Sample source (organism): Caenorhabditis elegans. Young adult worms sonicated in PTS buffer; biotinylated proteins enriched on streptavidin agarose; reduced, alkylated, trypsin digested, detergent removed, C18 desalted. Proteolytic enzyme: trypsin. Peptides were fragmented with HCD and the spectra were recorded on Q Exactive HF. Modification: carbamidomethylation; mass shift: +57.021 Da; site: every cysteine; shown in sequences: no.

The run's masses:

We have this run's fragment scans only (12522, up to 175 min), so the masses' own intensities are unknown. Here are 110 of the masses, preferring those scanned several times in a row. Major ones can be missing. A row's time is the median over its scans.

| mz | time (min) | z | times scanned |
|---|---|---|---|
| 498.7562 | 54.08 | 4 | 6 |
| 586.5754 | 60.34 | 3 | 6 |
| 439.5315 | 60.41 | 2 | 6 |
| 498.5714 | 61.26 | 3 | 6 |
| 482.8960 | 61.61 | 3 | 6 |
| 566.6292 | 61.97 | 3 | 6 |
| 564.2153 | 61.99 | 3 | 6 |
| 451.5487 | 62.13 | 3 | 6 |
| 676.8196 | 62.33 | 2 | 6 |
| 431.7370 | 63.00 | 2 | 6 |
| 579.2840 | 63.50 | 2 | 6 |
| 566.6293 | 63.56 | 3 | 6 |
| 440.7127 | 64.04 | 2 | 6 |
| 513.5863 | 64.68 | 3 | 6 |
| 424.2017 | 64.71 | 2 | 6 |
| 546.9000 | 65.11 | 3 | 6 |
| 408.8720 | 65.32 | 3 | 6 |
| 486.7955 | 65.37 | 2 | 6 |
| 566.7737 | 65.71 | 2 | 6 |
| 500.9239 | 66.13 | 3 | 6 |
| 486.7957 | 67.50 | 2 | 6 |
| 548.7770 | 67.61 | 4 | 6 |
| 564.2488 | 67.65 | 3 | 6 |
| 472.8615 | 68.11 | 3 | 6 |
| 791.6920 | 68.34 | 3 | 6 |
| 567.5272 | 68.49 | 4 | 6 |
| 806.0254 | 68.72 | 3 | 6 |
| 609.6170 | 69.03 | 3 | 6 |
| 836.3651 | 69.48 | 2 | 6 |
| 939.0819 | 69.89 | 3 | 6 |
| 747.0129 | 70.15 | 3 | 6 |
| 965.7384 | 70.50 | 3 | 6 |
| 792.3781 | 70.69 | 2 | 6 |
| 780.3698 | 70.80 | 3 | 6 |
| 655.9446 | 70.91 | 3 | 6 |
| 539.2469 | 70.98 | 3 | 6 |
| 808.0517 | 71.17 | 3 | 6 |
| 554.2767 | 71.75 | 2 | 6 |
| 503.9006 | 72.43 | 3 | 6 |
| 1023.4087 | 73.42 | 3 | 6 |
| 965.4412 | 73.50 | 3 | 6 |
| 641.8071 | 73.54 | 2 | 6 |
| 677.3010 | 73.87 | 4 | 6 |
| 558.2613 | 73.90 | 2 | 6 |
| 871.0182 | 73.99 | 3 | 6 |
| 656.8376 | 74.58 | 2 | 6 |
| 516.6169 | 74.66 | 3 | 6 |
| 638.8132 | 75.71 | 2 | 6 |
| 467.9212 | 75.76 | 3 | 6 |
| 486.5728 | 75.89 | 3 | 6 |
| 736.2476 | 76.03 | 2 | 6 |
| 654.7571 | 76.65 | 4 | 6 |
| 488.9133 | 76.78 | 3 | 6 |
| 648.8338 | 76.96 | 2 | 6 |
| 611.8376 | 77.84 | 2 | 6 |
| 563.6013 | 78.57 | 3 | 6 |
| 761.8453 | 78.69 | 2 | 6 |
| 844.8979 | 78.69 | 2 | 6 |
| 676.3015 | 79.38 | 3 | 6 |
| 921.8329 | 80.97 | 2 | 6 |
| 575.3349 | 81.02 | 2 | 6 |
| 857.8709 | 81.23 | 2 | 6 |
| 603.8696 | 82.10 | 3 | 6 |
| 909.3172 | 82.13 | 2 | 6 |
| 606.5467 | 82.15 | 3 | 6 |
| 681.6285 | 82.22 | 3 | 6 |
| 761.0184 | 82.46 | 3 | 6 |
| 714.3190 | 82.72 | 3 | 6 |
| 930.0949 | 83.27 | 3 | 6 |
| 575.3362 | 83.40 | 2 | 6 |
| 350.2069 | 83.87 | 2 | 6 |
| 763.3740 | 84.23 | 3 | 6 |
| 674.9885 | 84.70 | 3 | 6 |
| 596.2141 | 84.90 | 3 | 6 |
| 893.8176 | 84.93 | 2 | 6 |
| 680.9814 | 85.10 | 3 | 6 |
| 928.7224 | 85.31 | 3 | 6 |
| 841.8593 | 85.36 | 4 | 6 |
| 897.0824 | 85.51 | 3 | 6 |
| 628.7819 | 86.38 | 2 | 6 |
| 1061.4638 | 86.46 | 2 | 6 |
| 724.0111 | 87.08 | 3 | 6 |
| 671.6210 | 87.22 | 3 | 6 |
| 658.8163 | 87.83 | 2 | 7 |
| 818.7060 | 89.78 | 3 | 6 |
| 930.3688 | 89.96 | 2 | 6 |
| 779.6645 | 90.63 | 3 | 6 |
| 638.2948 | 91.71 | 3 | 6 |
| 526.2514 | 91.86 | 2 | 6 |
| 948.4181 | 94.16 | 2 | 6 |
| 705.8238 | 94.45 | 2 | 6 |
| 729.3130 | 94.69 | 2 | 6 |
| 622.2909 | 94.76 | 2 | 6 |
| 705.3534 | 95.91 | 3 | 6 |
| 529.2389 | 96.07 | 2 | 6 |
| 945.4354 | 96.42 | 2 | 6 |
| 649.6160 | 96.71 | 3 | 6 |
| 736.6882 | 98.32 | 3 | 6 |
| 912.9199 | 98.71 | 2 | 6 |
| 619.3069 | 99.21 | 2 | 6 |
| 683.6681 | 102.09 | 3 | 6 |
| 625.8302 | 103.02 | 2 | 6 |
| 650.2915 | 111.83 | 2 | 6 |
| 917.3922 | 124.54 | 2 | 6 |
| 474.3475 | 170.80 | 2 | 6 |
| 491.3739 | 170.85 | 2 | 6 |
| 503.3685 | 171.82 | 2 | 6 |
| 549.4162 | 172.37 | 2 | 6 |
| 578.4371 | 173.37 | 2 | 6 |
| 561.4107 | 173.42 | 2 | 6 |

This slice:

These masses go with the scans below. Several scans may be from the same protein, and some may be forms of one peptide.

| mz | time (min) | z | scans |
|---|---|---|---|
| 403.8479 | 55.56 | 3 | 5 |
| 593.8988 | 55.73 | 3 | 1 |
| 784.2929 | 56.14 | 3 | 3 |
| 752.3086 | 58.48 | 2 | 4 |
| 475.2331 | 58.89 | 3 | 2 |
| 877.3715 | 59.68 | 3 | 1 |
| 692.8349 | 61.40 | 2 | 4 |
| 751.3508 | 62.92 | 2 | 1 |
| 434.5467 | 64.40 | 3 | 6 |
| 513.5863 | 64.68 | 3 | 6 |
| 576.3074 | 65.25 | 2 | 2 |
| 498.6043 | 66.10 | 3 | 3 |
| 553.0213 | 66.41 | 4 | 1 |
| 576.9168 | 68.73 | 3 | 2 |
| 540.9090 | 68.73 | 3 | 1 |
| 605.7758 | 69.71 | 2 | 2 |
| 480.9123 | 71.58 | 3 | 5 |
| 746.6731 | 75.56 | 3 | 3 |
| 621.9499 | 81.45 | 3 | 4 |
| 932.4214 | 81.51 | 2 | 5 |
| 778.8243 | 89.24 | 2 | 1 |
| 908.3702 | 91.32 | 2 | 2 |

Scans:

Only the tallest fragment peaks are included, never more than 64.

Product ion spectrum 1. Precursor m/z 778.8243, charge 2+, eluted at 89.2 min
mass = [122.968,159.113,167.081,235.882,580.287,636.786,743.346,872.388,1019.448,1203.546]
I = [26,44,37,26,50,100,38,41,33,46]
Top hit: SVS[+79.9663]PSFEYYQNR (confidence 95%)
Fragment assignments: 159.113 a2, 580.287 y4, 636.786 y10-H3PO4²⁺, 743.346 y5, 872.388 y6, 1019.448 y7, 1203.546 y9

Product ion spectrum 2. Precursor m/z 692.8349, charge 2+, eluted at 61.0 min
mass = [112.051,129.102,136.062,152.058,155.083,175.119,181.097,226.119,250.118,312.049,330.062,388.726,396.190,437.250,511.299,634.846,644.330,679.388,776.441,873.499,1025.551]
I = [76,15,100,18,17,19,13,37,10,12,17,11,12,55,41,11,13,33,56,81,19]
Top hit: AT[+79.9663]ASTPPPAPPAAR (confidence 50%) or ATAST[+79.9663]PPPAPPAAR (confidence 30%) or ATAS[+79.9663]TPPPAPPAAR (confidence 15%)
Positional isomers that this scan does not fully resolve.
Fragment assignments under the best match: 155.083 b2-H3PO4, 175.119 y1, 226.119 b3-H3PO4, 388.726 y8²⁺, 437.250 y9²⁺, 511.299 y5, 679.388 y7, 776.441 y8, 873.499 y9

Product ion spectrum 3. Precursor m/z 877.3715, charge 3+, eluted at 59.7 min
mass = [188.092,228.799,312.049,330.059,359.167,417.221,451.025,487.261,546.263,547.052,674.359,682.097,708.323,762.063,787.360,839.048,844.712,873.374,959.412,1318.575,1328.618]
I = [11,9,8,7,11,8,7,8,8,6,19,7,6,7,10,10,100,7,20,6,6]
Top hit: RSDVGANSGDGTSGGGS[+79.9663]DDAIKENQR (confidence 55%) or RSDVGANSGDGTS[+79.9663]GGGSDDAIKENQR (confidence 25%) or RSDVGANSGDGT[+79.9663]SGGGSDDAIKENQR (confidence 10%)
Positional isomers that this scan does not fully resolve.
Fragment assignments under the best match: 359.167 b3, 417.221 y3, 487.261 y8²⁺, 546.263 y4, 674.359 y5, 708.323 y14-H3PO4²⁺, 787.360 b8, 844.712 precursor-H3PO4³⁺, 873.374 y18-H3PO4²⁺, 959.412 b10, 1318.575 b15, 1328.618 y13-H3PO4

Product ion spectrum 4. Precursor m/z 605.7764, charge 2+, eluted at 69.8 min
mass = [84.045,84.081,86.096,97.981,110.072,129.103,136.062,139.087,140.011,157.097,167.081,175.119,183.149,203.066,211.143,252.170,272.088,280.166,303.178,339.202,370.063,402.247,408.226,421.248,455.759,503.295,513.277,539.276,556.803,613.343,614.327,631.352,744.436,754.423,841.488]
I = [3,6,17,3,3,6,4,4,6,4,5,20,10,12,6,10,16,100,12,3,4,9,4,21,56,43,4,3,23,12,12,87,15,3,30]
Top hit: SDS[+79.9663]PLQTVQR (confidence 99%)
Fragment assignments: 84.045 Imm-Q-NH3, 86.096 Imm-L/I, 175.119 y1, 183.149 int. PL-CO, 203.066 b2, 211.143 int. PL, 272.088 b3-H3PO4, 303.178 y2, 339.202 int. PLQ, 370.063 b3, 402.247 y3, 421.248 y7²⁺, 455.759 y8-H3PO4²⁺, 503.295 y4, 513.277 y9-H3PO4²⁺, 613.343 y5-H2O, 614.327 y5-NH3, 631.352 y5, 744.436 y6, 841.488 y7

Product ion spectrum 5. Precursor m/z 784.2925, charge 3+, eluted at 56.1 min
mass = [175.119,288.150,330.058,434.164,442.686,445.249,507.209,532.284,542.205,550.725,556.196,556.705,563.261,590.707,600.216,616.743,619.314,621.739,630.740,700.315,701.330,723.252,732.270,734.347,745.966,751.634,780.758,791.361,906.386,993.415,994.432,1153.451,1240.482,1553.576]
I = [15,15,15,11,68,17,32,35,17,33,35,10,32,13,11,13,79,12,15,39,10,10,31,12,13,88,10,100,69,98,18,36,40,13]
Top hit: RMSTSHS[+79.9663]DESCSDGDSSGGGVR (confidence 98%)
Fragment assignments: 175.119 y1, 288.150 b2, 434.164 b7²⁺, 442.686 b8-H3PO4²⁺, 445.249 y5, 507.209 b9-H3PO4²⁺, 532.284 y6, 550.725 b10-H3PO4²⁺, 556.196 b9²⁺, 563.261 b5, 590.707 b10-H2O²⁺, 619.314 y7, 630.740 b11-H3PO4²⁺, 700.315 b6, 723.252 b12²⁺, 734.347 y8, 751.634 precursor-H3PO4³⁺, 780.758 b13²⁺, 791.361 y9, 906.386 y10, 993.415 y11, 1153.451 y12, 1240.482 y13, 1553.576 y16-H3PO4

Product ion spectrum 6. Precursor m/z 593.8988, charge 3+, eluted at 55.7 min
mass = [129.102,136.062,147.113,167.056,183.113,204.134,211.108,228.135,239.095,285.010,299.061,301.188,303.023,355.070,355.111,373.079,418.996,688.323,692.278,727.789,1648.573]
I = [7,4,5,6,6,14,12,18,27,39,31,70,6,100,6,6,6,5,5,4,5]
Top hit: LNADS[+79.9663]DDGSHGSQDPGK (confidence 45%) or LNADSDDGS[+79.9663]HGSQDPGK (confidence 40%) or other (confidence 15%)
Positional isomers that this scan does not fully resolve.
Fragment assignments under the best match: 129.102 y1-H2O, 147.113 y1, 204.134 y2, 211.108 b2-NH3, 228.135 b2, 301.188 y3, 688.323 y7, 692.278 y14-H3PO4²⁺, 727.789 y15-H3PO4²⁺

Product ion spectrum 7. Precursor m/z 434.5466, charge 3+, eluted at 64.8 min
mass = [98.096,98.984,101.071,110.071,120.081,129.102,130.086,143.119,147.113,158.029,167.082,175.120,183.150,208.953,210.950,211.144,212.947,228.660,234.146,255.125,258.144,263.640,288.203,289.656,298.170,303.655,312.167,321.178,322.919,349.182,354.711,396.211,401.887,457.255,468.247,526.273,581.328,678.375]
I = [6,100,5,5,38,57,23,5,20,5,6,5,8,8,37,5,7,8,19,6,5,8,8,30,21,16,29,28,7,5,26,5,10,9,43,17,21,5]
Top hit: KRDGS[+79.9663]PIFSSK (confidence 99%)
Fragment assignments: 120.081 Imm-F, 129.102 y1-H2O, 130.086 y1-NH3, 147.113 y1, 183.150 int. PI-CO, 211.144 int. PI, 234.146 y2, 263.640 b5-H3PO4²⁺, 312.167 b6-H3PO4²⁺, 321.178 y3, 401.887 precursor-H3PO4³⁺, 457.255 b4, 468.247 y4, 526.273 b5-H3PO4, 581.328 y5

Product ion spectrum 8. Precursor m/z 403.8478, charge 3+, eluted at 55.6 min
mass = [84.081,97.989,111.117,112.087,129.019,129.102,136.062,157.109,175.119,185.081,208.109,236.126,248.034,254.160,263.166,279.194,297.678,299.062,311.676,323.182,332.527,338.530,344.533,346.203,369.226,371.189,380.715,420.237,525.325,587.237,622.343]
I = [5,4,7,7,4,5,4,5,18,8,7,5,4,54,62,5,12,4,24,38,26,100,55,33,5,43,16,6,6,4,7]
Top hit: RPS[+79.9663]PS[+79.9663]PPRR (confidence 99%)
Fragment assignments: 112.087 Imm-R-NH3, 157.109 y1-H2O, 175.119 y1, 254.160 b2, 263.166 y4²⁺, 297.678 y5-H3PO4²⁺, 323.182 b3-H3PO4, 346.203 y6-H3PO4²⁺, 371.189 precursor-H3PO4³⁺, 420.237 b4-H3PO4, 525.325 y4, 587.237 b5-H3PO4

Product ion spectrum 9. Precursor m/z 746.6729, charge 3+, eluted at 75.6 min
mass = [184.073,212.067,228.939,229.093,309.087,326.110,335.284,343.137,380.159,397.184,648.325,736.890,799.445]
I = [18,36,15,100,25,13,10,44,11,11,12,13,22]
Top hit: NNNVQAIS[+79.9663]LHST[+79.9663]PDRNVAK (confidence 25%) or NNNVQAISLHS[+79.9663]T[+79.9663]PDRNVAK (confidence 20%) or NNNVQAIS[+79.9663]LHS[+79.9663]TPDRNVAK (confidence 10%) or other (confidence 45%)
Positional isomers that this scan does not fully resolve.
Fragment assignments under the best match: 212.067 b2-NH3, 229.093 b2, 326.110 b3-NH3, 343.137 b3, 799.445 y7

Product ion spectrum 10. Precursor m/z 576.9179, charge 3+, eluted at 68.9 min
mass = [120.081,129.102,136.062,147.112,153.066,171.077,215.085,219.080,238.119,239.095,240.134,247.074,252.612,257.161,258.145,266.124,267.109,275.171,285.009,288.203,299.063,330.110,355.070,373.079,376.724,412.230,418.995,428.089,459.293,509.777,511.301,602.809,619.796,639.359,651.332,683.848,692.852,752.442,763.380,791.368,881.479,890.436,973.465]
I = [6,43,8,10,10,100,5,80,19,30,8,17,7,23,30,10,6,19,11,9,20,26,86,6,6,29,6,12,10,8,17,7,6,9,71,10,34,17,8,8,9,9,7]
Top hit: DMT[+79.9663]PGEHELQVHQK (confidence 99%)
Fragment assignments: 129.102 y1-H2O, 147.112 y1, 219.080 a2, 247.074 b2, 257.161 y2-H2O, 258.145 y2-NH3, 266.124 int. HQ, 267.109 int. EH, 275.171 y2, 330.110 b3-H3PO4, 376.724 y6²⁺, 412.230 y3, 428.089 b3, 509.777 y8²⁺, 511.301 y4, 602.809 y10²⁺, 639.359 y5, 651.332 y11²⁺, 692.852 y12-H3PO4²⁺, 752.442 y6, 881.479 y7

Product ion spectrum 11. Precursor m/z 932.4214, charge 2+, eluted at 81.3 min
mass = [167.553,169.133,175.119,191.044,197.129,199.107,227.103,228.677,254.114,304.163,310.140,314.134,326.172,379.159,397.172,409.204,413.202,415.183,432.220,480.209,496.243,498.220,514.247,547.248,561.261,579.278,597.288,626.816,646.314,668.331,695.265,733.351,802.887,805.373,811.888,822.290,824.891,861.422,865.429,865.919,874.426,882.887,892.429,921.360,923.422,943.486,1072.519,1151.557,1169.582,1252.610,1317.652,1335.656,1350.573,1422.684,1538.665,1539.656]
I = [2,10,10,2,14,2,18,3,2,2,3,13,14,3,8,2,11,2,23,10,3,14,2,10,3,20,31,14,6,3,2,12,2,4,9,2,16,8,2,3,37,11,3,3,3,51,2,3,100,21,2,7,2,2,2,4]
Top hit: VPESTT[+79.9663]PEPLSVDQER (confidence 99%)
Fragment assignments: 169.133 a2, 175.119 y1, 197.129 b2, 199.107 int. PE-CO, 227.103 int. PE, 304.163 y2, 314.134 int. PES, 326.172 b3, 413.202 b4, 415.183 int. PEST, 432.220 y3, 496.243 b5-H2O, 514.247 b5, 547.248 y4, 597.288 b6-H3PO4, 626.816 y11-H3PO4²⁺, 646.314 y5, 695.265 b6, 733.351 y6, 882.887 y15²⁺, 921.360 b8, 923.422 precursor-H2O²⁺, 943.486 y8, 1072.519 y9, 1151.557 y10-H2O, 1169.582 y10, 1252.610 y11-H3PO4, 1538.665 y13, 1539.656 y13 13C

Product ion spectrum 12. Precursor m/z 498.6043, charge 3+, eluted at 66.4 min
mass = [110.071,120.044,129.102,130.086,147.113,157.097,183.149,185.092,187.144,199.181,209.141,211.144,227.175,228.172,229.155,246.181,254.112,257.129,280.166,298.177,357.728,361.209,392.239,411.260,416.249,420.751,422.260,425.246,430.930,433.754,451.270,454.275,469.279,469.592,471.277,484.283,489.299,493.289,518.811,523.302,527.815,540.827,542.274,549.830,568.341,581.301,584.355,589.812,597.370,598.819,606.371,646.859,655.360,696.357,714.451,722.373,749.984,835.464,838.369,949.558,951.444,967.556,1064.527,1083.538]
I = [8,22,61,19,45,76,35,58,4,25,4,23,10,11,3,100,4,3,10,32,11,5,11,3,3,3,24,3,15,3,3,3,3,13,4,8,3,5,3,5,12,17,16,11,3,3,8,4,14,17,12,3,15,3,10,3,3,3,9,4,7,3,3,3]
Top hit: SPLITTS[+79.9663]PKKDVK (confidence 90%) or SPLIT[+79.9663]TSPKKDVK (confidence 5%)
Positional isomers that this scan does not fully resolve.
Fragment assignments under the best match: 129.102 y1-H2O, 130.086 y1-NH3, 147.113 y1, 157.097 a2, 183.149 int. PL-CO, 185.092 b2, 199.181 int. LI-CO, 211.144 int. PL, 227.175 int. LI, 228.172 y2-H2O, 229.155 y2-NH3, 246.181 y2, 280.166 b3-H2O, 298.177 b3, 357.728 y6²⁺, 361.209 y3, 392.239 y7-H3PO4²⁺, 411.260 b4, 469.279 int. PKKD, 469.592 y12³⁺, 489.299 y4, 493.289 y9-H3PO4²⁺, 542.274 y9²⁺, 549.830 y10-H3PO4²⁺, 568.341 int. PKKDV, 589.812 y10-H2O²⁺, 598.819 y10²⁺, 606.371 y11-H3PO4²⁺, 655.360 y11²⁺, 714.451 y6, 1083.538 y9

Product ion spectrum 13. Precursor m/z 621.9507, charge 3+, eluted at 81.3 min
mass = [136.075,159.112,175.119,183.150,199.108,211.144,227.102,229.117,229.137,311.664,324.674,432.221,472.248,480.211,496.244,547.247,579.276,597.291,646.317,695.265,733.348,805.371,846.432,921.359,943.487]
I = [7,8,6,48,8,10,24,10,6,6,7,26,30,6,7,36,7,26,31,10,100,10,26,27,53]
Top hit: VPESTT[+79.9663]PEPLSVDQER (confidence 45%) or VPES[+79.9663]TTPEPLSVDQER (confidence 30%) or VPEST[+79.9663]TPEPLSVDQER (confidence 20%)
Positional isomers that this scan does not fully resolve.
Fragment assignments under the best match: 175.119 y1, 183.150 int. PL-CO, 199.108 int. PE-CO, 211.144 int. PL, 227.102 int. PE, 432.221 y3, 472.248 y8²⁺, 496.244 b5-H2O, 547.247 y4, 597.291 b6-H3PO4, 646.317 y5, 695.265 b6, 733.348 y6, 846.432 y7, 921.359 b8, 943.487 y8

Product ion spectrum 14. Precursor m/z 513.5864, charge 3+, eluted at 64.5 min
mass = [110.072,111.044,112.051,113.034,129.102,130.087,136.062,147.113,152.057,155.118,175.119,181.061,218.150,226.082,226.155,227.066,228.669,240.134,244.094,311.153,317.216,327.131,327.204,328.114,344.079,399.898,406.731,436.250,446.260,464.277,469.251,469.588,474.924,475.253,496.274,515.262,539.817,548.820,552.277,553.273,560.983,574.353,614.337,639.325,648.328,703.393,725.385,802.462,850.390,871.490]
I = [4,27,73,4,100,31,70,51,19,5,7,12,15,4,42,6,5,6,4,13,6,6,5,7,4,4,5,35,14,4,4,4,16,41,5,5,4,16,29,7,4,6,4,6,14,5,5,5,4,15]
Top hit: QDTPKS[+79.9663]VEKEVAK (confidence 99%)
Fragment assignments: 129.102 y1-H2O, 130.087 y1-NH3, 147.113 y1, 218.150 y2, 226.082 b2-H2O, 227.066 b2-NH3, 244.094 b2, 317.216 y3, 327.131 b3-H2O, 327.204 int. TPK, 328.114 b3-NH3, 436.250 y8-H3PO4²⁺, 446.260 y4, 548.820 y10-H3PO4²⁺, 552.277 b5-H2O, 574.353 y5, 639.325 y11-H2O²⁺, 648.328 y11²⁺, 703.393 y6, 802.462 y7, 871.490 y8-H3PO4

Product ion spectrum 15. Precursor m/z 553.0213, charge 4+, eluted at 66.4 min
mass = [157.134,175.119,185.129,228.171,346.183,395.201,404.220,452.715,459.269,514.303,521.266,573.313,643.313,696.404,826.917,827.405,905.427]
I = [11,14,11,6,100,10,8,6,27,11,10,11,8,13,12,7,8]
Top hit: KVSEEAS[+79.9663]KRPLDESNIGNR (confidence 40%) or KVS[+79.9663]EEASKRPLDESNIGNR (confidence 40%) or KVSEEASKRPLDES[+79.9663]NIGNR (confidence 10%)
Positional isomers that this scan does not fully resolve.
Fragment assignments under the best match: 175.119 y1, 228.171 b2, 346.183 y3, 395.201 y7²⁺, 452.715 y8²⁺, 459.269 y4, 573.313 y5, 643.313 y6-NH3, 826.917 b15-H3PO4²⁺

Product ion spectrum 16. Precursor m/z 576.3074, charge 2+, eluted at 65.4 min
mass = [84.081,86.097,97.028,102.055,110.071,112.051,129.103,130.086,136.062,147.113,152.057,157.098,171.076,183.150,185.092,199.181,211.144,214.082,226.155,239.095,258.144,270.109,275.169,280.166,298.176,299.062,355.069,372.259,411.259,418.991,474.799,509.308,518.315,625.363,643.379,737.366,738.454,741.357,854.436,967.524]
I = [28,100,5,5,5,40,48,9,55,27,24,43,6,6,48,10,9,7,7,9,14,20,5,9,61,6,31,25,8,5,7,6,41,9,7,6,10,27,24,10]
Relative to scan 12, the neutral mass is about 342.19 Da lighter. The peaks in common include that scan's b2, b3, b4 and y1. Shifted by that mass: scan 12's y6 to 372.259 (y3 here), y9 to 741.357 (y6 here).
Top hit: SPLITTS[+79.9663]PKK (confidence 65%) or SPLIT[+79.9663]TSPKK (confidence 20%) or SPLITT[+79.9663]SPKK (confidence 15%)
Positional isomers that this scan does not fully resolve.
Fragment assignments under the best match: 84.081 Imm-K-NH3, 86.097 Imm-L/I, 129.103 y1-H2O, 130.086 y1-NH3, 147.113 y1, 157.098 a2, 183.150 int. PL-CO, 185.092 b2, 211.144 int. PL, 226.155 int. PK, 280.166 b3-H2O, 298.176 b3, 372.259 y3, 411.259 b4, 643.379 y6-H3PO4, 741.357 y6, 854.436 y7, 967.524 y8

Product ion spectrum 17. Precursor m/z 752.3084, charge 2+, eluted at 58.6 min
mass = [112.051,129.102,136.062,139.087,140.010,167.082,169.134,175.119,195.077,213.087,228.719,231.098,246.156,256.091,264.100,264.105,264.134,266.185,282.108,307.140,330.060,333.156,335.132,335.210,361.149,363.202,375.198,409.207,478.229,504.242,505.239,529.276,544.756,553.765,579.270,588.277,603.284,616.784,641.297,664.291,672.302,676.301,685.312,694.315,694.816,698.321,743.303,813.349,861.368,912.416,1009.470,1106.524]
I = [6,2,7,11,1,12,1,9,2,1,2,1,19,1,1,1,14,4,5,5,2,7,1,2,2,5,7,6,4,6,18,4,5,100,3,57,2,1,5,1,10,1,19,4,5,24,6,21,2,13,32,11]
Top hit: ETS[+79.9663]PPVDGHEEAR (confidence 99%)
Fragment assignments: 175.119 y1, 213.087 b2-H2O, 231.098 b2, 246.156 y2, 375.198 y3, 409.207 int. PPVD, 504.242 y4, 505.239 y9²⁺, 544.756 y10-H2O²⁺, 553.765 y10²⁺, 588.277 y11-H3PO4²⁺, 641.297 y5, 698.321 y6, 743.303 precursor-H2O²⁺, 813.349 y7, 912.416 y8, 1009.470 y9, 1106.524 y10

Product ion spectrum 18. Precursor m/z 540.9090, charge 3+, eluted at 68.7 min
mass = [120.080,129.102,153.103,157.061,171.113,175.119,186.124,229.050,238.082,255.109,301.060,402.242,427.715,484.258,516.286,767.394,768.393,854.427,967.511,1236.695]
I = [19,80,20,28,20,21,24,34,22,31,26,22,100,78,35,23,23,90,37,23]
Top hit: SDS[+79.9663]NAVLSGGHNAVGR (confidence 55%) or S[+79.9663]DSNAVLSGGHNAVGR (confidence 35%)
Positional isomers that this scan does not fully resolve.
Fragment assignments under the best match: 171.113 int. AV, 175.119 y1, 402.242 y4, 427.715 y9²⁺, 484.258 y10²⁺, 516.286 y5, 767.394 y8, 854.427 y9, 967.511 y10

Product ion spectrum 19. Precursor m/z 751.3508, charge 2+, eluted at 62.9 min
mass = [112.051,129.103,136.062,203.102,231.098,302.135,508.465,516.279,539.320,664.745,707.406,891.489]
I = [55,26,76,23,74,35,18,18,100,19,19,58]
Top hit: TEAAAS[+79.9663]PSPAPPTPK (confidence 90%)
Fragment assignments: 129.103 y1-H2O, 203.102 a2, 231.098 b2, 302.135 b3, 516.279 y11-H3PO4²⁺, 539.320 y5, 707.406 y7, 891.489 y9

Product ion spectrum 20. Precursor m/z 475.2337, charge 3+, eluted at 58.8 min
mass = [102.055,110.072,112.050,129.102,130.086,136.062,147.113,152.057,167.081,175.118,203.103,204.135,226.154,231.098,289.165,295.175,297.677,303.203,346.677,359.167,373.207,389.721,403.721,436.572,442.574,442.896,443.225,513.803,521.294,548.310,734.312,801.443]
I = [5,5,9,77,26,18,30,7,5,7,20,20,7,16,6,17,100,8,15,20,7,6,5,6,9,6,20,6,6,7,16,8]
Top hit: TES[+79.9663]PKPNSTVVGK (confidence 98%)
Fragment assignments: 102.055 Imm-E, 129.102 y1-H2O, 130.086 y1-NH3, 147.113 y1, 203.103 a2, 204.135 y2, 231.098 b2, 303.203 y3, 442.574 precursor-H3PO4³⁺, 513.803 y10²⁺, 548.310 y11-H3PO4²⁺, 801.443 y8

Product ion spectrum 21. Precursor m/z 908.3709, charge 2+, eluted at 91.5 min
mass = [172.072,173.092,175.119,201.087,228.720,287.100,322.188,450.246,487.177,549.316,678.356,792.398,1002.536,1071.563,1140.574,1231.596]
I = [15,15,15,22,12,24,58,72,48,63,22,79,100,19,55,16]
Top hit: AENGDCS[+79.9663]PINEVQFR (confidence 99%)
Fragment assignments: 172.072 int. NG, 173.092 a2, 175.119 y1, 201.087 b2, 287.100 int. NGD, 322.188 y2, 450.246 y3, 487.177 b5, 549.316 y4, 678.356 y5, 792.398 y6, 1002.536 y8, 1071.563 y9-H3PO4, 1231.596 y10-H3PO4

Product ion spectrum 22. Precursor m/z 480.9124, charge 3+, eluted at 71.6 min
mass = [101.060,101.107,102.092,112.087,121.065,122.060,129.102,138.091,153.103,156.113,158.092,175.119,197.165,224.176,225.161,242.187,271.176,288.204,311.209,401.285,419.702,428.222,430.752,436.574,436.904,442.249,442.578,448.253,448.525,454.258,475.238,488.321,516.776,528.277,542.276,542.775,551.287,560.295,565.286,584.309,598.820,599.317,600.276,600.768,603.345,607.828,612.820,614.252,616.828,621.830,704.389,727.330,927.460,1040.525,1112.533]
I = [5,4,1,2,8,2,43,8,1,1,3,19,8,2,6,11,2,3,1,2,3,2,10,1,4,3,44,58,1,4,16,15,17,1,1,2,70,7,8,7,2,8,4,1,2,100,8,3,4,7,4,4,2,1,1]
Top hit: KLS[+79.9663]GDRTDSLIR (confidence 99%)
Fragment assignments: 101.107 a1, 112.087 Imm-R-NH3, 158.092 y1-NH3, 175.119 y1, 224.176 b2-H2O, 225.161 b2-NH3, 242.187 b2, 271.176 y2-NH3, 288.204 y2, 311.209 b3-H3PO4, 401.285 y3, 428.222 b8-H3PO4²⁺, 430.752 y7²⁺, 448.253 precursor-H3PO4³⁺, 475.238 precursor-NH3³⁺, 488.321 y4, 516.776 y9²⁺, 528.277 b10-H3PO4²⁺, 551.287 y10-H3PO4²⁺, 600.276 y10²⁺, 603.345 y5, 607.828 y11-H3PO4²⁺, 704.389 y6

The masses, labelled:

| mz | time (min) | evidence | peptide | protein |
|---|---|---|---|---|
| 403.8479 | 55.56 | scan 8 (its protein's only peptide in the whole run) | RPS[+79.9663]PS[+79.9663]PPRR | rnp-5 (rests on one peptide) |
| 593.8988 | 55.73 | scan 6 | LNADS[+79.9663]DDGSHGSQDPGK (site uncertain) | msi-1 |
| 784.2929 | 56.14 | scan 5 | RMSTSHS[+79.9663]DESCSDGDSSGGGVR | lin-10 |
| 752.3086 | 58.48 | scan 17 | ETS[+79.9663]PPVDGHEEAR | msi-1 |
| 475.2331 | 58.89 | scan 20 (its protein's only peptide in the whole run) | TES[+79.9663]PKPNSTVVGK | C49A9.9 (rests on one peptide) |
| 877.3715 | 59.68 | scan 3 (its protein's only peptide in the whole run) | RSDVGANSGDGTSGGGS[+79.9663]DDAIKENQR (site uncertain) | cnt-2 (rests on one peptide) |
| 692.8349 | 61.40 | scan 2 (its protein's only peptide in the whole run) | AT[+79.9663]ASTPPPAPPAAR (site uncertain) | dot-1.1 (rests on one peptide) |
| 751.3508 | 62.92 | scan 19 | TEAAAS[+79.9663]PSPAPPTPK | melo-1 |
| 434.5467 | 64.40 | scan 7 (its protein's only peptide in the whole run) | KRDGS[+79.9663]PIFSSK | sap-140 (rests on one peptide) |
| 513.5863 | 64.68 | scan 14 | QDTPKS[+79.9663]VEKEVAK | gtbp-1 |
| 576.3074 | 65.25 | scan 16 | SPLITTS[+79.9663]PKK (site uncertain) | C17H12.10 |
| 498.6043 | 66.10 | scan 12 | SPLITTS[+79.9663]PKKDVK (site uncertain) | C17H12.10 |
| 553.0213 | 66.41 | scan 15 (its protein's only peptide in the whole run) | KVSEEAS[+79.9663]KRPLDESNIGNR (site uncertain) | rbm-5 (rests on one peptide) |
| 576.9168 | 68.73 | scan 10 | DMT[+79.9663]PGEHELQVHQK | Dynein heavy chain 1, axonemal (U4PEX3) |
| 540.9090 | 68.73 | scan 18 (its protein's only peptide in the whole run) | SDS[+79.9663]NAVLSGGHNAVGR (site uncertain) | hgap-2 (rests on one peptide) |
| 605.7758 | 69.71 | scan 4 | SDS[+79.9663]PLQTVQR | Dynein heavy chain 1, axonemal (U4PEX3) |
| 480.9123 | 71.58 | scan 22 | KLS[+79.9663]GDRTDSLIR | lin-10 |
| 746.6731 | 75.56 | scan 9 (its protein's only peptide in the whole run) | NNNVQAIS[+79.9663]LHST[+79.9663]PDRNVAK (only a guess) | lgc-30, if the peptide is right (rests on one peptide) |
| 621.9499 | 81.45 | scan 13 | VPESTT[+79.9663]PEPLSVDQER (site uncertain) | Dynein heavy chain 1, axonemal (U4PEX3) |
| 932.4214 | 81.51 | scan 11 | VPESTT[+79.9663]PEPLSVDQER | Dynein heavy chain 1, axonemal (U4PEX3) |
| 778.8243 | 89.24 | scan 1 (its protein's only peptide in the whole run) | SVS[+79.9663]PSFEYYQNR | bpl-1 (rests on one peptide) |
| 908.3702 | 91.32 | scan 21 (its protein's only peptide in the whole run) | AENGDCS[+79.9663]PINEVQFR | gcy-28 (rests on one peptide) |

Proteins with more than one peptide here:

- Scans 4, 10, 11 and 13: 3 peptides of Dynein heavy chain 1, axonemal (CELE_Y77E11A.7, U4PEX3). These scans cover residues 44-73 and 346-355 of its 622 residues.
- Scans 5 and 22: 2 peptides of Protein lin-10 (lin-10, O17583). These scans cover residues 220-231 and 705-726 of its 982 residues.
- Scans 6 and 17: 2 peptides of RNA-binding protein Musashi homolog 1 (msi-1, G5EFS2). These scans cover residues 17-46 of its 320 residues.
- Scans 12 and 16: 2 peptides of Ion_trans_2 domain-containing protein (C17H12.10, O45081). These scans cover residues 12-24 of its 225 residues.